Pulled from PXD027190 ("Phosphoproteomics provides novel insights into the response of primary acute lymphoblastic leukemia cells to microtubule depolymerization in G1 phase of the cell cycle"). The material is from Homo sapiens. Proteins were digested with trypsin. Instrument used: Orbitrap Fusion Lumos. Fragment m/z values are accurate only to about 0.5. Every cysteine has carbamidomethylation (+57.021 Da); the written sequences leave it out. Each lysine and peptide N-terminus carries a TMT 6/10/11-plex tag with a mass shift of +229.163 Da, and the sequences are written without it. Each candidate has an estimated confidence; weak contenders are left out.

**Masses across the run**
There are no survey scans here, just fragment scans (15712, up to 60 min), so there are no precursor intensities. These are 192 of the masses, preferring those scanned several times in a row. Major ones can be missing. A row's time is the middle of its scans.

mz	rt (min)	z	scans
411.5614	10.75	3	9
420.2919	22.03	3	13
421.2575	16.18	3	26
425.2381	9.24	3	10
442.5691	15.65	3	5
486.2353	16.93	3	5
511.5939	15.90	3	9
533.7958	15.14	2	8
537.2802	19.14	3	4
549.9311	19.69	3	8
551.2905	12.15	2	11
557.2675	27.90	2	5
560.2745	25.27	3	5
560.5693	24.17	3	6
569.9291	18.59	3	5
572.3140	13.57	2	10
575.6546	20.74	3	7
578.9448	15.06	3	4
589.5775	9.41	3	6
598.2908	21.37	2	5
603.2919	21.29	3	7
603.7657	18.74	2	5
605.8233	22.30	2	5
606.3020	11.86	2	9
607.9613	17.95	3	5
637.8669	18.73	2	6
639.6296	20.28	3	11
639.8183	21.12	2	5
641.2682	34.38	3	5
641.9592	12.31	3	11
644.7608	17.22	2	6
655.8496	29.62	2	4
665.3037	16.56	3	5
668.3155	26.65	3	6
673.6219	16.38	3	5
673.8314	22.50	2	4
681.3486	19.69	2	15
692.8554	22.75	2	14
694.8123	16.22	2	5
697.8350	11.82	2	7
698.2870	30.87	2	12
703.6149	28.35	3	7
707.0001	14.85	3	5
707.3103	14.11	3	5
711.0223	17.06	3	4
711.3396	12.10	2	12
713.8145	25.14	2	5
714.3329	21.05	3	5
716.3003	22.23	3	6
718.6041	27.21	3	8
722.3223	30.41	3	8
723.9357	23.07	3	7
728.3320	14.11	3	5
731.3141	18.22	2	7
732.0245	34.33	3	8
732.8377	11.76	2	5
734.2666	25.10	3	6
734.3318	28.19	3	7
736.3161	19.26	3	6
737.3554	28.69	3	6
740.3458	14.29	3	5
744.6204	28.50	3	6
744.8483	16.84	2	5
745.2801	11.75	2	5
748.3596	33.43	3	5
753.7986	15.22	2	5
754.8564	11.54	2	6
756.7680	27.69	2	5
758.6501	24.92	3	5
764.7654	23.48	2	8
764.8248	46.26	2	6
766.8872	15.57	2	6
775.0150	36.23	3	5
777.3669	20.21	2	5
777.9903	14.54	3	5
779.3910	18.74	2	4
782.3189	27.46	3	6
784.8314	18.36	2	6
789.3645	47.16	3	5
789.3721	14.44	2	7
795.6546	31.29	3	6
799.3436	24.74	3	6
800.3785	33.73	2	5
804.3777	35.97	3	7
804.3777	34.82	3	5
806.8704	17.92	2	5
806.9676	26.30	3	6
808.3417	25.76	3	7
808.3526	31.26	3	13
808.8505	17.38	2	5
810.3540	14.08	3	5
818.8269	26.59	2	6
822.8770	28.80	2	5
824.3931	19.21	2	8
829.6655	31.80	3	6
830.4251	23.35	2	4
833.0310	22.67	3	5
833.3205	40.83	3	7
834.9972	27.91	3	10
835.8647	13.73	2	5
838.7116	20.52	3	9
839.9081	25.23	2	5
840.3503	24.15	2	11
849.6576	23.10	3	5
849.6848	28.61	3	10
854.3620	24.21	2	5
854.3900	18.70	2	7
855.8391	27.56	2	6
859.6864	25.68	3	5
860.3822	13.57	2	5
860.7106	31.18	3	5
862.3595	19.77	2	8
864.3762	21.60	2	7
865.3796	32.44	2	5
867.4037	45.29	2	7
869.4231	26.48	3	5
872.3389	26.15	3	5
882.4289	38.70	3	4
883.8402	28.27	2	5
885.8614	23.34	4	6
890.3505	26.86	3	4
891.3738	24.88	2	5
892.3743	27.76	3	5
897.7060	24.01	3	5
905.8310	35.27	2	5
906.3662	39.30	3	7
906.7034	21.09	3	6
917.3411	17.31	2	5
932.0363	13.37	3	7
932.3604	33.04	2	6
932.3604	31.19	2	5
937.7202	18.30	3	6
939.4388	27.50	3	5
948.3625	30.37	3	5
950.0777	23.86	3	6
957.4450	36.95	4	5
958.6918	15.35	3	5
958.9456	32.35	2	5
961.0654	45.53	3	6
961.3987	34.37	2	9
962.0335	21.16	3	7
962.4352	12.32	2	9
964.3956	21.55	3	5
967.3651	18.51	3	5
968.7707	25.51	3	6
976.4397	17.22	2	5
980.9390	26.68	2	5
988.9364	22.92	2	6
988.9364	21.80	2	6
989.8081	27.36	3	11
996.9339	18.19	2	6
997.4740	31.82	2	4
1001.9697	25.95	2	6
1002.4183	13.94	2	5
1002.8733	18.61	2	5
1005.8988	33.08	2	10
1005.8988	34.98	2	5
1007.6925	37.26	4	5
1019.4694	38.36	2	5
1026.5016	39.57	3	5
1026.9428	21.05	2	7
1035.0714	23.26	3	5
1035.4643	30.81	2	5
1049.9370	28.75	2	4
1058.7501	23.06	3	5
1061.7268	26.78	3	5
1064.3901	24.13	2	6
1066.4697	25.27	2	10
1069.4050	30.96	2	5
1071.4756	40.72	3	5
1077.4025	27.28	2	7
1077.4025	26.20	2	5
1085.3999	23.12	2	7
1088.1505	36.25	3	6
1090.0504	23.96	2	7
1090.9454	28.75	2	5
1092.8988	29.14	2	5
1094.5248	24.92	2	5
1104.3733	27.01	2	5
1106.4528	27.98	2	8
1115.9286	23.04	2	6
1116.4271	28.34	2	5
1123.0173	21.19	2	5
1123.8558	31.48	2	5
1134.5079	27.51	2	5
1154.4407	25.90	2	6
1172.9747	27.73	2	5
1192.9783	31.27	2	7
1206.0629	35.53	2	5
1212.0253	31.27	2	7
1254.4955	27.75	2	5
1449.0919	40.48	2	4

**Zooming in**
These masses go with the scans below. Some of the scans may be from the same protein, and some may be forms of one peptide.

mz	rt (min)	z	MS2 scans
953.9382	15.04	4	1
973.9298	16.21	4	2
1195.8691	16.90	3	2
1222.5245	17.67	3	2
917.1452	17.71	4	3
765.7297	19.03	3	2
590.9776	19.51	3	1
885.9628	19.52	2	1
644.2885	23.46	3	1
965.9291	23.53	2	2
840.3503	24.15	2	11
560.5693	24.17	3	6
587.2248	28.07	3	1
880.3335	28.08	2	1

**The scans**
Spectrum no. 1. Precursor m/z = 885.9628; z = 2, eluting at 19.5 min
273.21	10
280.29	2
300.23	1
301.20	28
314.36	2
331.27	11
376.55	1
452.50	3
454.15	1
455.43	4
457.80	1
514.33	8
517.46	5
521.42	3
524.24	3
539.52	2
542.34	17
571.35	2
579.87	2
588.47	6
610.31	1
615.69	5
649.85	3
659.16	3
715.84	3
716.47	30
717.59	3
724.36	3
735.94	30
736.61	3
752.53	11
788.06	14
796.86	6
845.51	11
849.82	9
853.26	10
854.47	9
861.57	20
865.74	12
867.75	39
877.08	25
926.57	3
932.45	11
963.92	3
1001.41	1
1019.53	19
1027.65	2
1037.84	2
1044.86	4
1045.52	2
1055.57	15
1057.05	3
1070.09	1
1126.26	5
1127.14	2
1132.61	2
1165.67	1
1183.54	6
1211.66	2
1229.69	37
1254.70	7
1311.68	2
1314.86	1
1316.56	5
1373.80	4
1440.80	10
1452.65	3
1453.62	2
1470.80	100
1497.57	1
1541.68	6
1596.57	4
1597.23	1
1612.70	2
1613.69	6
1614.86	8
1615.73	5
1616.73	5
Identified fragments: y3 (331.27) | y5 (517.46) | y6 (588.47) | y8 (716.47) | y9 (845.51) | y10 (932.45) | y11 (1019.53) | y12 (1132.61) | y13 (1229.69) | y14 (1316.56) | y15 (1373.80) | y16 (1470.80) | y16 2+ (735.94) | b1 (301.20) | b3 (455.43) | b4 (542.34) | b6 (752.53) | b8 (926.57) | b9 (1055.57) | b11 (1183.54) | b12 (1254.70) | b13 (1311.68) | b14 (1440.80) | y13-H2O (1211.66) | y14-H2O 2+ (649.85) | b4-H2O (524.24) | b11-H2O (1165.67) | a1 (273.21) | a4 (514.33) | parent-H2O 2+ (877.08) | y8 isotope (717.59)
Best match: APGSPLSSEGAAGEGVR
Certainty: confident

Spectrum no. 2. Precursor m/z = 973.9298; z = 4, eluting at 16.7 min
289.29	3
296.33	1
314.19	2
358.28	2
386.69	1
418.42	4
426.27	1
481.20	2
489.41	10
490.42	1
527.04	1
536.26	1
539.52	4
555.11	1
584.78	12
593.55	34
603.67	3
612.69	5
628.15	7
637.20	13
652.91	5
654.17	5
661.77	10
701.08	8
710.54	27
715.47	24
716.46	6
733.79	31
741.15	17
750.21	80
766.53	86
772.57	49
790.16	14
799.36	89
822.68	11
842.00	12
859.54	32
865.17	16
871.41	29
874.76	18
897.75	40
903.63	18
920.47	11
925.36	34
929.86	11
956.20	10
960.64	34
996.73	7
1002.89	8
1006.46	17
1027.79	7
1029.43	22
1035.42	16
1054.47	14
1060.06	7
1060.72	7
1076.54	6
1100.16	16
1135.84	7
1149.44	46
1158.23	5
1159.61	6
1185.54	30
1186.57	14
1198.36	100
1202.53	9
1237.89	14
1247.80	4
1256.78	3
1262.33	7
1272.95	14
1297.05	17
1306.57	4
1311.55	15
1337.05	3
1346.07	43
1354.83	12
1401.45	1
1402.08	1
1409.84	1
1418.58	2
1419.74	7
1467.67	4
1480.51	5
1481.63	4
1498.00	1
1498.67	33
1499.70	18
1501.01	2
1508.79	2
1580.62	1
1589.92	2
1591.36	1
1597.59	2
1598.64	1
Identified fragments: y2 (289.29) | y3 (418.42) | y4 (489.41) | y6 (715.47) | y6 2+ (358.28) | y7 (772.57) | y8 (859.54) | y9 (960.64) | y11 (1185.54) | y11 2+ (593.55) | y12 (1272.95) | y12 2+ (637.20) | y14 (1498.67) | y14 2+ (750.21) | b8 2+ (652.91) | b9 (1419.74) | b9 2+ (710.54) | b20 2+ (1311.55) | b20 3+ (874.76) | b21 2+ (1354.83) | b30 3+ (1202.53) | b9-H3PO4 2+ (661.77) | b12-H3PO4 2+ (822.68) | b17-H3PO4 3+ (733.79) | b18-H3PO4 2+ (1149.44) | b20-H3PO4 2+ (1262.33) | b20-H3PO4 3+ (842.00) | b23-H3PO4 2+ (1418.58) | b18 3+ or y15 2+ (799.36) | b16-H3PO4 2+ or b25-H2O 3+ (1035.42) | y23 2+ or b19-H2O 2+ (1237.89) | y4 isotope (490.42) | y6 isotope (716.46) | y11 isotope (1186.57) | y14 isotope (1499.70)
Best match: ARRS[+79.9663]S[+79.9663]EEVDGQHPAQEEVPESPQTSGPEAENR
Certainty: confident

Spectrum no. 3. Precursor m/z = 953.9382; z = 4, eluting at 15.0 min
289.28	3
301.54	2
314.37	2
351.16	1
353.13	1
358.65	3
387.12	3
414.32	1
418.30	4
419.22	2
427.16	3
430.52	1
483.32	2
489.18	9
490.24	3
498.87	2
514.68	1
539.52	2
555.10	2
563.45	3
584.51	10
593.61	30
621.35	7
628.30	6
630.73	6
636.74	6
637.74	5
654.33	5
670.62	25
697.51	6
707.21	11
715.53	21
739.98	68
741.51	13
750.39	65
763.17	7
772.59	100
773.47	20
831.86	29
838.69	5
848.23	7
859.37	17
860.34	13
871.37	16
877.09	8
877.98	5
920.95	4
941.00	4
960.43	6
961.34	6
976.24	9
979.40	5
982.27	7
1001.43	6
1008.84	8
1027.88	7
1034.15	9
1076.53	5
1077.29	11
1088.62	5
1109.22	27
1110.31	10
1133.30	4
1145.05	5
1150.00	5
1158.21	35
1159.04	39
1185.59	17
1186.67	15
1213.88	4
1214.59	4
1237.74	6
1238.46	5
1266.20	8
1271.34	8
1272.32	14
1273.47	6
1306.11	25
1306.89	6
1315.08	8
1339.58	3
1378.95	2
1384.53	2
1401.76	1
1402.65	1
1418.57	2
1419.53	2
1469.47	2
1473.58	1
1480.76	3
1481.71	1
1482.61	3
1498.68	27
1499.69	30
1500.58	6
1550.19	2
Compared with scan 2, the neutral mass is about 79.97 Da lighter. Shared peaks include scan 2's y3, y4, y6, y8, y9, y11, y11 2+ and y14. Moved by the same mass, divided by the ion's charge: scan 2's b9 to 1339.58, b9 2+ to 670.62, b20 2+ to 1271.34.
Identified fragments: y2 (289.28) | y3 (418.30) | y4 (489.18) | y6 (715.53) | y8 (859.37) | y9 (960.43) | y10 (1088.62) | y11 (1185.59) | y11 2+ (593.61) | y12 (1272.32) | y14 (1498.68) | y21 2+ (1145.05) | y23 2+ (1237.74) | b9 (1339.58) | b9 2+ (670.62) | b12 2+ (831.86) | b18 2+ (1158.21) | b20 2+ (1271.34) | y14-H2O (1480.76) | b9-H3PO4 2+ (621.35) | y7 or b18 3+ (772.59) | y4 isotope (490.24) | y11 isotope (1186.67) | y12 isotope (1273.47) | y14-H2O isotope (1481.71) | y14 isotope (1499.69)
Best match: ARRSS[+79.9663]EEVDGQHPAQEEVPESPQTSGPEAENR
Certainty: tentative
Also possible: ARRS[+79.9663]SEEVDGQHPAQEEVPESPQTSGPEAENR (tentative)

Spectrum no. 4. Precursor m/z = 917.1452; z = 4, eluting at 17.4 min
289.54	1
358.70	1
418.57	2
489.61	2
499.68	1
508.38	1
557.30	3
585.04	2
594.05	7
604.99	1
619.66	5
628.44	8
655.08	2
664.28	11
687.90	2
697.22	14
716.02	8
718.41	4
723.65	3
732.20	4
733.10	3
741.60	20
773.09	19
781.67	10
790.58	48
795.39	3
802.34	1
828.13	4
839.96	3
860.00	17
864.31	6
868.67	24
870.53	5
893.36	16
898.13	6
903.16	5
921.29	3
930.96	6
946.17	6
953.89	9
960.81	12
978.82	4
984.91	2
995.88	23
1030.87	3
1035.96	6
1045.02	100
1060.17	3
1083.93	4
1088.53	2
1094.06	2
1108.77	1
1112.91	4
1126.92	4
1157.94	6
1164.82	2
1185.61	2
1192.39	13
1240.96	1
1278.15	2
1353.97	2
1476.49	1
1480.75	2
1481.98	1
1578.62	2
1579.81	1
Identified fragments: y11 (1185.61) | y13 2+ (741.60) | b20 3+ (860.00) | y14-H3PO4 (1480.75) | b15-H3PO4 2+ (946.17) | b16-H3PO4 2+ (995.88) | b19-H3PO4 2+ (1192.39) | y21 3+ or y15-H3PO4 2+ (790.58)
Best match: RSS[+79.9663]EEVDGQHPAQEEVPES[+79.9663]PQTSGPEAENR
Certainty: tentative
Also possible: RS[+79.9663]SEEVDGQHPAQEEVPES[+79.9663]PQTSGPEAENR (tentative)

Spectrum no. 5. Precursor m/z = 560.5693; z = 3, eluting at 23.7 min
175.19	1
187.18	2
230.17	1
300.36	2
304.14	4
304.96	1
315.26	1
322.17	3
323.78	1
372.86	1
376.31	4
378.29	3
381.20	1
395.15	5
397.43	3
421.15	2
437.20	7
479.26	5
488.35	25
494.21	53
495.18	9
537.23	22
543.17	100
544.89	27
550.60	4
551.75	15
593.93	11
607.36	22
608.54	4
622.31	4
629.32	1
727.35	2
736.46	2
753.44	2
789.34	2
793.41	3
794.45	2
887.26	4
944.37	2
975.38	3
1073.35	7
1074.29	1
Identified fragments: y2 (322.17) | y3 (437.20) | y4 (494.21) | y5 (607.36) | y6 (736.46) | y7 (793.41) | y7 2+ (397.43) | b4 (727.35) | b5 (887.26) | b6 (944.37) | b7 (1073.35) | b7 2+ (537.23) | b8 2+ (593.93) | b9 2+ (622.31) | b4-H3PO4 (629.32) | b5-H3PO4 (789.34) | b5-H3PO4 2+ (395.15) | b7-H3PO4 (975.38) | b7-H3PO4 2+ (488.35) | b8-H3PO4 2+ (544.89) | y4 isotope (495.18) | y5 isotope (608.54) | y7 isotope (794.45) | b7 isotope (1074.29)
Best match: SQS[+79.9663]DCGELGDFR
Certainty: tentative
Also possible: S[+79.9663]QSDCGELGDFR (tentative)

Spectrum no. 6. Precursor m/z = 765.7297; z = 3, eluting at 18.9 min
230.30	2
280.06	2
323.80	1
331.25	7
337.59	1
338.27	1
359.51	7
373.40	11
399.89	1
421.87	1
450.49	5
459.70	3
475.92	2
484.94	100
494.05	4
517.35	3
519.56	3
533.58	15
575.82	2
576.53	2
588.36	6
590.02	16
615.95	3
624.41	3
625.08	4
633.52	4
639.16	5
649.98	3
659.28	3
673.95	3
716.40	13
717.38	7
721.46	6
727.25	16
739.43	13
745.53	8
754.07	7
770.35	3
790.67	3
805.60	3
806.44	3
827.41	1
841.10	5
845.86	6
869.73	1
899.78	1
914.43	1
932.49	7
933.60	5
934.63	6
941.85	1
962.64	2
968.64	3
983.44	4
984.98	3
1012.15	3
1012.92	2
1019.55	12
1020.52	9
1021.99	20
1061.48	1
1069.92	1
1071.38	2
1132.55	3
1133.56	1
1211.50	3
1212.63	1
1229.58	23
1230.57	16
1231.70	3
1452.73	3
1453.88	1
Compared with scan 1, the neutral mass is about 524.26 Da heavier. Recurring here: that scan's y3, y5, y6, y8, y10, y11, y12 and y13.
Identified fragments: y3 (331.25) | y5 (517.35) | y6 (588.36) | y7 (659.28) | y8 (716.40) | y10 (932.49) | y11 (1019.55) | y12 (1132.55) | y13 (1229.58) | b3 (745.53) | b3 2+ (373.40) | b5 2+ (450.49) | b11 2+ (790.67) | y14-H3PO4 2+ (649.98) | y16-H3PO4 (1452.73) | b6-H3PO4 (968.64) | b6-H3PO4 2+ (484.94) | b7-H3PO4 2+ (533.58) | b8-H3PO4 2+ (590.02) | b9-H3PO4 2+ (633.52) | b13-H3PO4 2+ (805.60) | b14-H3PO4 2+ (841.10) | b17-H3PO4 2+ (962.64) | b18-H3PO4 2+ (1012.15) | y15 2+ or y16-H3PO4 2+ (727.25) | y8 isotope (717.38) | y10 isotope (933.60) | y11 isotope (1020.52) | y12 isotope (1133.56) | y13 isotope (1230.57) | y16-H3PO4 isotope (1453.88)
Best match: SKAPGS[+79.9663]PLSSEGAAGEGVR
Certainty: confident

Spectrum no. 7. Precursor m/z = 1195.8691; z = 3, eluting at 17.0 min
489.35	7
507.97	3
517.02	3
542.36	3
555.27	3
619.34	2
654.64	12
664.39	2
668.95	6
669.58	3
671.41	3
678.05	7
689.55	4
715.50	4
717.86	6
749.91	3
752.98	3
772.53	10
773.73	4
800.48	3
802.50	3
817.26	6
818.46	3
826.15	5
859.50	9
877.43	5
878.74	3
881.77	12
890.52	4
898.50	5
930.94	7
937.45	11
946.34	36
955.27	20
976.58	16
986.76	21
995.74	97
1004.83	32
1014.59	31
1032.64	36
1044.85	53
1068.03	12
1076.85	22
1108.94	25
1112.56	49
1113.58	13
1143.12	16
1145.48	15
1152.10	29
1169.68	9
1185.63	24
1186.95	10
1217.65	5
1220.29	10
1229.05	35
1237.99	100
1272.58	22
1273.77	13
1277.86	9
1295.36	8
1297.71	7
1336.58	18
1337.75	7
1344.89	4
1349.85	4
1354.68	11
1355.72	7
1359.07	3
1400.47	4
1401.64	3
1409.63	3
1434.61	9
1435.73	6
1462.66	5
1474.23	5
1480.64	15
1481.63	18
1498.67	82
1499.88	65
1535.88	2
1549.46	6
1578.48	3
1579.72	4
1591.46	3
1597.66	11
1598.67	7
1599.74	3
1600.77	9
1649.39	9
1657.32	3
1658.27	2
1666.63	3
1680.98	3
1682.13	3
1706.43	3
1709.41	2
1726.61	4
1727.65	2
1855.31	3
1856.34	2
Compared with scan 2, the neutral mass is about 307.10 Da lighter. Recurring here: that scan's y4, y6, y7, y8, y11, y12, y14 and y14 2+. Moved by the same mass: that scan's b9 to 1112.56 (b7 here).
Identified fragments: y4 (489.35) | y6 (715.50) | y7 (772.53) | y8 (859.50) | y11 (1185.63) | y12 (1272.58) | y14 (1498.67) | y14 2+ (749.91) | y15 (1597.66) | y20 2+ (1076.85) | y21 2+ (1145.48) | y23 2+ (1237.99) | y24 2+ (1295.36) | y25 2+ (1344.89) | y29 2+ (1600.77) | b5 (898.50) | b7 (1112.56) | b8 (1169.68) | b9 (1297.71) | b10 (1434.61) | b16 2+ (1044.85) | b26 2+ (1549.46) | b28 2+ (1649.39) | b29 2+ (1706.43) | y14-H2O (1480.64) | y14-NH3 (1481.63) | b3-H3PO4 (542.36) | b4-H3PO4 (671.41) | b5-H3PO4 (800.48) | b7-H3PO4 (1014.59) | b7-H3PO4 2+ (507.97) | b10-H3PO4 (1336.58) | b10-H3PO4 2+ (668.95) | b12-H3PO4 2+ (752.98) | b14-H3PO4 2+ (881.77) | b15-H3PO4 2+ (946.34) | b16-H3PO4 2+ (995.74) | b18-H3PO4 2+ (1108.94) | b19-H3PO4 2+ (1152.10) | b27-H3PO4 2+ (1535.88) | b29-H3PO4 2+ (1657.32) | y7 isotope (773.73) | b7 isotope (1113.58) | y12 isotope (1273.77) | b10-H3PO4 isotope (1337.75) | y15 isotope (1598.67)
Best match: RS[+79.9663]SEEVDGQHPAQEEVPESPQTSGPEAENR
Certainty: tentative
Also possible: RSS[+79.9663]EEVDGQHPAQEEVPESPQTSGPEAENR (tentative)

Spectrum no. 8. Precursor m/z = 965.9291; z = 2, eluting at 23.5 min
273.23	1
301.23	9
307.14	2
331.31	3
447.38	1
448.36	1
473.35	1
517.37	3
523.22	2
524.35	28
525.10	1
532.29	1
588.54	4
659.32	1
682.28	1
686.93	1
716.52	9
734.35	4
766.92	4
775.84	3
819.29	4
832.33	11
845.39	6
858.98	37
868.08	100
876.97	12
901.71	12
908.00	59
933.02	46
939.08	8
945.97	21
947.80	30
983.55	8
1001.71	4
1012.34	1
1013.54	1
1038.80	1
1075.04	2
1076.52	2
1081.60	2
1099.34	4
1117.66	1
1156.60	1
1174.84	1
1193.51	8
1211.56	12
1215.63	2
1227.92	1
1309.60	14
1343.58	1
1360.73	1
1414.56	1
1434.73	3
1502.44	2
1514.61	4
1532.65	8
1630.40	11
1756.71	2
Against scan 1, the neutral mass is about 159.93 Da heavier. Recurring here: that scan's b1, y3, y5, y6, y8 and y9. Shifted by that mass: scan 1's b11 to 1343.58, b12 to 1414.56, y16 to 1630.40.
Identified fragments: y3 (331.31) | y5 (517.37) | y6 (588.54) | y7 (659.32) | y8 (716.52) | y9 (845.39) | y11 (1099.34) | y13 (1309.60) | y16 (1630.40) | b1 (301.23) | b6 (832.33) | b11 (1343.58) | b12 (1414.56) | b16 (1756.71) | y11-H3PO4 (1001.71) | y13-H3PO4 (1211.56) | y16-H3PO4 (1532.65) | y16-H3PO4 2+ (766.92) | b4-H3PO4 (524.35) | b6-H3PO4 (734.35) | b7-H2O (901.71)
Best match: APGS[+79.9663]PLSS[+79.9663]EGAAGEGVR
Certainty: leaning
Also possible: APGS[+79.9663]PLS[+79.9663]SEGAAGEGVR (doubtful)

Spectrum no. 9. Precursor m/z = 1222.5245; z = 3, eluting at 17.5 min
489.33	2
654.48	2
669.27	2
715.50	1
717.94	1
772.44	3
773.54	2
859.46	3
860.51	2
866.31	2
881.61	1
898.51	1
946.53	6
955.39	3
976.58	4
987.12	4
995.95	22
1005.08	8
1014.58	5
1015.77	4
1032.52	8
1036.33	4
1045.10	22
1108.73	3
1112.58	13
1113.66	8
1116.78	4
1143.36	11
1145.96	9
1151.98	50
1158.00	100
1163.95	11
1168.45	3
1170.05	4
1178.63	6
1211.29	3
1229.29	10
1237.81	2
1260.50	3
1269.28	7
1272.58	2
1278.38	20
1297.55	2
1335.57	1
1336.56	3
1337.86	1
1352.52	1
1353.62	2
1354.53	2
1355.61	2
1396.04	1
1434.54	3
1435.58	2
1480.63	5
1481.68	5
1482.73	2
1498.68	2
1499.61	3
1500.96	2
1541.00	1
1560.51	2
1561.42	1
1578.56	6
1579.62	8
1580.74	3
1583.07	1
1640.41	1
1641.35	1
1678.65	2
Identified fragments: y4 (489.33) | y7 (772.44) | y8 (859.46) | y14 (1578.56) | y18 2+ (1032.52) | y20 2+ (1116.78) | b7 (1112.58) | b10 (1434.54) | b18 2+ (1158.00) | y14-H3PO4 (1480.63) | b7-H3PO4 (1014.58) | b10-H3PO4 (1336.56) | b16-H3PO4 2+ (995.95) | b18-H3PO4 2+ (1108.73) | y7 isotope (773.54) | y8 isotope (860.51) | b7-H3PO4 isotope (1015.77) | b7 isotope (1113.66) | b10 isotope (1435.58)
Best match: RS[+79.9663]SEEVDGQHPAQEEVPES[+79.9663]PQTSGPEAENR
Certainty: tentative
Also possible: RSS[+79.9663]EEVDGQHPAQEEVPES[+79.9663]PQTSGPEAENR (tentative)

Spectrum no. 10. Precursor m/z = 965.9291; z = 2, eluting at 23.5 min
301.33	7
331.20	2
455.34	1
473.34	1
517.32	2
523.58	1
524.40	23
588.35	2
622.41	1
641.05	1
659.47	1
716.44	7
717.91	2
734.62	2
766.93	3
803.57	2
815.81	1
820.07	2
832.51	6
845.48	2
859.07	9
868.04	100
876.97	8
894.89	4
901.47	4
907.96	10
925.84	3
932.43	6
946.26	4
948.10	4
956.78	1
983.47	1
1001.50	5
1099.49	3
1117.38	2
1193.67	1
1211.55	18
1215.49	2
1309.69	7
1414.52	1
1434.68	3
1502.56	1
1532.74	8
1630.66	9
Relative to scan 1, this peptide measures about 159.93 Da heavier. The peaks in common include scan 1's b1, b3, y3, y5, y6, y8, y9 and y10. Moved by the same mass: that scan's b9 to 1215.49, y16 to 1630.66.
Identified fragments: y3 (331.20) | y5 (517.32) | y6 (588.35) | y7 (659.47) | y8 (716.44) | y9 (845.48) | y10 (932.43) | y11 (1099.49) | y13 (1309.69) | y16 (1630.66) | b1 (301.33) | b3 (455.34) | b6 (832.51) | b9 (1215.49) | y11-H3PO4 (1001.50) | y13-H3PO4 (1211.55) | y16-H3PO4 (1532.74) | y16-H3PO4 2+ (766.93) | b4-H3PO4 (524.40) | b6-H3PO4 (734.62) | b7-H3PO4 (901.47)
Best match: APGS[+79.9663]PLS[+79.9663]SEGAAGEGVR
Certainty: fairly confident

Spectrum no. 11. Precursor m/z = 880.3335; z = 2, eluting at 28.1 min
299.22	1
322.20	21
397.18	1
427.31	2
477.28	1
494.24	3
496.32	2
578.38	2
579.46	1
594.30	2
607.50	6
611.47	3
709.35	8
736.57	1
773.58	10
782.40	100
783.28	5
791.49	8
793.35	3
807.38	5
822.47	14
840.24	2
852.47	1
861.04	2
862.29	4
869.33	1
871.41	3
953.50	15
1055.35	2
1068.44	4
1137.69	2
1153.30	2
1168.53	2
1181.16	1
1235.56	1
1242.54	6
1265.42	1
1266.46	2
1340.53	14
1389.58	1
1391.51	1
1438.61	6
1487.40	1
Identified fragments: y2 (322.20) | y4 (494.24) | y5 (607.50) | y7 (793.35) | y8 (953.50) | y9 (1068.44) | b4 (807.38) | b7 (1153.30) | b8 (1266.46) | b10 (1438.61) | y11-H3PO4 (1265.42) | b2-H3PO4 (427.31) | b3-H3PO4 (594.30) | b4-H3PO4 (709.35) | b5-H3PO4 (869.33) | b7-H3PO4 (1055.35) | b8-H3PO4 (1168.53) | b10-H3PO4 (1340.53) | parent-H2O 2+ (871.41)
Best match: S[+79.9663]QS[+79.9663]DCGELGDFR
Certainty: confident

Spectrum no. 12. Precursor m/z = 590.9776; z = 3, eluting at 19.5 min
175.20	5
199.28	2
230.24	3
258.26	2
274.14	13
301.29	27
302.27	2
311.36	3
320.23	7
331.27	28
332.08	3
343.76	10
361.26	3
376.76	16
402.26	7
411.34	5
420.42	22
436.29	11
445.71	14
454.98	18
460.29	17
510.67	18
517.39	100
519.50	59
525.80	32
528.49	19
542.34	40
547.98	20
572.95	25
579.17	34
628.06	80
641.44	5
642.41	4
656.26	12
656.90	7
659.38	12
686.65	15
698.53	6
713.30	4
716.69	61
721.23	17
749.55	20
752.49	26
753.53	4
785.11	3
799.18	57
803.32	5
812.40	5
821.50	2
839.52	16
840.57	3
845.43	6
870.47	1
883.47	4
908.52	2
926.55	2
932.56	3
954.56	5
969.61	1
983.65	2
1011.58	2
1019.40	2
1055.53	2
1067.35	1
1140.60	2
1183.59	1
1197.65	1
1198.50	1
Same neutral mass as scan 1, in a different charge state and at about the same time. Shared peaks include that scan's b6, b8, b9, b11, y3, y5, y9 and y10.
Identified fragments: y1 (175.20) | y2 (274.14) | y3 (331.27) | y4 (460.29) | y5 (517.39) | y7 (659.38) | y9 (845.43) | y10 (932.56) | y11 2+ (510.67) | b1 (301.29) | b4 (542.34) | b5 2+ (320.23) | b6 (752.49) | b6 2+ (376.76) | b7 (839.52) | b7 2+ (420.42) | b8 (926.55) | b9 (1055.53) | b9 2+ (528.49) | b11 (1183.59) | b12 2+ (628.06) | b13 2+ (656.26) | b14 2+ (721.23) | b15 2+ (749.55) | b16 2+ (799.18) | y7-H2O (641.44) | b8-H2O 2+ (454.98) | b9-H2O 2+ (519.50) | b10-H2O 2+ (547.98) | b6 isotope (753.53) | b7 isotope (840.57)
Best match: APGSPLSSEGAAGEGVR
Certainty: confident

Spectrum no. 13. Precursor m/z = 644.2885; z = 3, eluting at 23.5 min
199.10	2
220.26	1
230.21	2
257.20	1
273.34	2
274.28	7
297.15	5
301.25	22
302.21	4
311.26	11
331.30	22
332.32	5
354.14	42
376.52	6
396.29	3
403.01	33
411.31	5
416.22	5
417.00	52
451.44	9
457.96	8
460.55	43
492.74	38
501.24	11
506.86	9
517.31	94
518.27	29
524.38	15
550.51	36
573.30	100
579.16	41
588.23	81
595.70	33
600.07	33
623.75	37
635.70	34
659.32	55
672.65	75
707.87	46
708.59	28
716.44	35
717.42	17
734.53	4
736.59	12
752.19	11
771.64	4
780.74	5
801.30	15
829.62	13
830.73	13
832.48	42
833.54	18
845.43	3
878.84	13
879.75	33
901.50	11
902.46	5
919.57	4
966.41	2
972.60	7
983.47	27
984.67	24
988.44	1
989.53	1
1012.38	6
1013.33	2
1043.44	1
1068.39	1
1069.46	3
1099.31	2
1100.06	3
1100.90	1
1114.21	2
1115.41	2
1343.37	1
Same neutral mass as scan 10, at another charge and at about the same time. A modification may sit on another residue here, which would move the fragments between the two sites. Recurring here: that scan's b1, b6, y3, y5, y6, y7, y8 and y9.
Identified fragments: y2 (274.28) | y3 (331.30) | y5 (517.31) | y6 (588.23) | y7 (659.32) | y8 (716.44) | y9 (845.43) | y10 (1012.38) | y10 2+ (506.86) | y11 2+ (550.51) | b1 (301.25) | b6 (832.48) | b7 (919.57) | b11 2+ (672.65) | b12 2+ (707.87) | b13 2+ (736.59) | b14 2+ (801.30) | b15 2+ (829.62) | b16 2+ (878.84) | y10-H3PO4 2+ (457.96) | y11-H3PO4 2+ (501.24) | b4-H3PO4 (524.38) | b5-H3PO4 2+ (311.26) | b6-H3PO4 (734.53) | b7-H2O (901.50) | b7-H3PO4 2+ (411.31) | b8-H3PO4 (988.44) | b14-H3PO4 2+ (752.19) | y5 isotope (518.27) | y8 isotope (717.42) | b6 isotope (833.54) | b7-H2O isotope (902.46) | y10 isotope (1013.33)
Best match: APGS[+79.9663]PLSS[+79.9663]EGAAGEGVR
Certainty: confident

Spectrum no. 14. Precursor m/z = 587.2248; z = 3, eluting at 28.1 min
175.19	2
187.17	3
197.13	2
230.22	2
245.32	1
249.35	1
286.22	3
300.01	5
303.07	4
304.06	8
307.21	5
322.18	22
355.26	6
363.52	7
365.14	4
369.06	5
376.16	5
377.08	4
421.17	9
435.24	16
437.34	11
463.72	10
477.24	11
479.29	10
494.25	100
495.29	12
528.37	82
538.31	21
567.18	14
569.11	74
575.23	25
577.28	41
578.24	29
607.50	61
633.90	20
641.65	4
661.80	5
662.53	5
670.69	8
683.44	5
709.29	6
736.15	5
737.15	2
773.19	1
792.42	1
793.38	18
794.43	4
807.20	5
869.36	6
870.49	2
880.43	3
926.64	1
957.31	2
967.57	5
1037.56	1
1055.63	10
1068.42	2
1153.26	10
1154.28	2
The same neutral mass as scan 11, in a different charge state and at about the same time. The peaks in common include scan 11's b4, b7, y2, y4, y5 and y9.
Identified fragments: y2 (322.18) | y3 (437.34) | y4 (494.25) | y5 (607.50) | y9 (1068.42) | b4 (807.20) | b7 (1153.26) | b7 2+ (577.28) | b8 2+ (633.90) | b9 2+ (662.53) | y10-H3PO4 2+ (569.11) | b4-H3PO4 (709.29) | b5-H3PO4 (869.36) | b5-H3PO4 2+ (435.24) | b6-H3PO4 2+ (463.72) | b7-H3PO4 2+ (528.37) | b10-H3PO4 2+ (670.69) | y8 2+ or y4-NH3 (477.24) | y7 or b11 2+ (793.38) | y4 isotope (495.29) | b5-H3PO4 isotope (870.49) | b7 isotope (1154.28)
Best match: S[+79.9663]QS[+79.9663]DCGELGDFR
Certainty: confident

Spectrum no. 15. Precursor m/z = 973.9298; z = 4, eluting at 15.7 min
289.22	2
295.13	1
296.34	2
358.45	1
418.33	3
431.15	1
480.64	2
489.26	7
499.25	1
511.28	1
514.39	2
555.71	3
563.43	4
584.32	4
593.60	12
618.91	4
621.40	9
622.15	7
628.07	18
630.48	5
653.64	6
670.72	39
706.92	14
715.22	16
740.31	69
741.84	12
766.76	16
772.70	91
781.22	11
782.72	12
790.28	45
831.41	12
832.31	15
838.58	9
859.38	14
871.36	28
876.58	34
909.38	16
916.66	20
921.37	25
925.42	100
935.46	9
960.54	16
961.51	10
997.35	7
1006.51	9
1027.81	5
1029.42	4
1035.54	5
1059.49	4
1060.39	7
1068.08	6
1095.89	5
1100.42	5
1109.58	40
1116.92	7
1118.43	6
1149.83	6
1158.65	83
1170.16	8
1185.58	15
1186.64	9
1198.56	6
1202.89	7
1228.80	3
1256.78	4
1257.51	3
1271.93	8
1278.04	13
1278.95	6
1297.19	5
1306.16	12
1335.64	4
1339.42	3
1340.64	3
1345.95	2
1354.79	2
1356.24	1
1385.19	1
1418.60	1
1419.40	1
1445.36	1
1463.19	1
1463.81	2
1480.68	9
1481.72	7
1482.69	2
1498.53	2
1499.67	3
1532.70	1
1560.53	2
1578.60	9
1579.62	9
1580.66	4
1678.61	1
The same precursor as scan 2. A modification may sit on another residue here, which would move the fragments between the two sites. The peaks in common include scan 2's y3, y4, y6, y8, y9, y11 and y11 2+.
Identified fragments: y3 (418.33) | y4 (489.26) | y6 (715.22) | y8 (859.38) | y9 (960.54) | y11 (1185.58) | y11 2+ (593.60) | y14 (1578.60) | y23 2+ (1278.04) | b7 2+ (563.43) | b9 2+ (670.72) | y12-H3PO4 2+ (628.07) | y14-H3PO4 (1480.68) | y23-H3PO4 2+ (1228.80) | b7-H3PO4 2+ (514.39) | b9-H3PO4 2+ (621.40) | b12-H3PO4 2+ (782.72) | b17-H3PO4 3+ (706.92) | b18 3+ or y7 (772.70) | b12 2+ or b13-H3PO4 2+ (831.41) | y9 isotope (961.51) | y11 isotope (1186.64) | y14 isotope (1579.62)
Best match: ARRSS[+79.9663]EEVDGQHPAQEEVPES[+79.9663]PQTSGPEAENR
Certainty: tentative
Also possible: ARRS[+79.9663]SEEVDGQHPAQEEVPES[+79.9663]PQTSGPEAENR (tentative)

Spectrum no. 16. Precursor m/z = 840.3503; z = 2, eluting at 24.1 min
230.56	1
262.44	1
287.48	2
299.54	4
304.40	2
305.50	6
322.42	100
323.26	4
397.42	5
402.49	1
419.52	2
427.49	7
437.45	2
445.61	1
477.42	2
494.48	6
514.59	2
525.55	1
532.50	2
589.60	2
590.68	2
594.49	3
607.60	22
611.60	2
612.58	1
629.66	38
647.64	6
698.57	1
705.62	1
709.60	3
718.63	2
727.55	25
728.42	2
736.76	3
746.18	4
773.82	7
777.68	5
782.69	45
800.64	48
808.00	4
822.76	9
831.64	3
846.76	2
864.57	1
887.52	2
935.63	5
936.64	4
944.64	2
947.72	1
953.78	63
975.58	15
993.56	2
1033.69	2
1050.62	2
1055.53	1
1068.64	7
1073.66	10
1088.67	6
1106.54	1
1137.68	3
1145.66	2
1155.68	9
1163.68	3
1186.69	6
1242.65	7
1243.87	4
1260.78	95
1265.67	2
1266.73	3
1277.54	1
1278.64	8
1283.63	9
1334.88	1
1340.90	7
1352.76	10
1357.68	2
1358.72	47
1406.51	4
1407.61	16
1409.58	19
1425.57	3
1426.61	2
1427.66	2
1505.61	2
Against scan 11, the neutral mass is about 79.97 Da lighter. Recurring here: scan 11's y2, y4, y5, y8 and y9. Moved by the same mass: that scan's b4 to 727.55, b7 to 1073.66, b8 to 1186.69, b10 to 1358.72.
Identified fragments: y2 (322.42) | y3 (437.45) | y4 (494.48) | y5 (607.60) | y8 (953.78) | y9 (1068.64) | y10 (1155.68) | y11 (1283.63) | b1 (397.42) | b4 (727.55) | b5 (887.52) | b7 (1073.66) | b8 (1186.69) | b10 (1358.72) | y8-H2O (935.63) | y10-H2O (1137.68) | y11-H2O (1265.67) | y11-NH3 (1266.73) | b2-H3PO4 (427.49) | b3-H3PO4 (514.59) | b3-H2O (594.49) | b4-H3PO4 (629.66) | b4-H2O (709.60) | b7-H3PO4 (975.58) | b8-H3PO4 (1088.67) | b9-H3PO4 (1145.66) | b10-H3PO4 (1260.78) | parent-H2O 2+ (831.64) | b4 isotope (728.42)
Best match: S[+79.9663]QSDCGELGDFR
Certainty: confident

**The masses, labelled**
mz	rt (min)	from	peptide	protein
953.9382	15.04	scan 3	ARRSS[+79.9663]EEVDGQHPAQEEVPESPQTSGPEAENR (site uncertain)	RCSD1
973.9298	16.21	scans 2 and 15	ARRS[+79.9663]S[+79.9663]EEVDGQHPAQEEVPESPQTSGPEAENR	RCSD1
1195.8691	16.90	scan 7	RS[+79.9663]SEEVDGQHPAQEEVPESPQTSGPEAENR (site uncertain)	RCSD1
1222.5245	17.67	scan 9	RS[+79.9663]SEEVDGQHPAQEEVPES[+79.9663]PQTSGPEAENR (site uncertain)	RCSD1
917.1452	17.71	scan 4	RSS[+79.9663]EEVDGQHPAQEEVPES[+79.9663]PQTSGPEAENR (site uncertain)	RCSD1
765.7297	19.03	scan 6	SKAPGS[+79.9663]PLSSEGAAGEGVR	RCSD1
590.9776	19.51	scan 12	APGSPLSSEGAAGEGVR	RCSD1
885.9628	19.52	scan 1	APGSPLSSEGAAGEGVR	RCSD1
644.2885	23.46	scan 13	APGS[+79.9663]PLSS[+79.9663]EGAAGEGVR	RCSD1
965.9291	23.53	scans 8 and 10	APGS[+79.9663]PLS[+79.9663]SEGAAGEGVR	RCSD1
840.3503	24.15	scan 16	S[+79.9663]QSDCGELGDFR	RCSD1
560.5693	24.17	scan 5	SQS[+79.9663]DCGELGDFR (site uncertain)	RCSD1
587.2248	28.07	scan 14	S[+79.9663]QS[+79.9663]DCGELGDFR	RCSD1
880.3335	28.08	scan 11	S[+79.9663]QS[+79.9663]DCGELGDFR	RCSD1

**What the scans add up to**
- Scans 1, 2, 3, 4, 5, 6, 7, 8, 9, 10, 11, 12, 13, 14, 15 and 16: 5 peptides of CapZ-interacting protein (RCSD1, Q6JBY9). These scans cover residues 177-188, 211-229 and 264-295 of its 416 residues.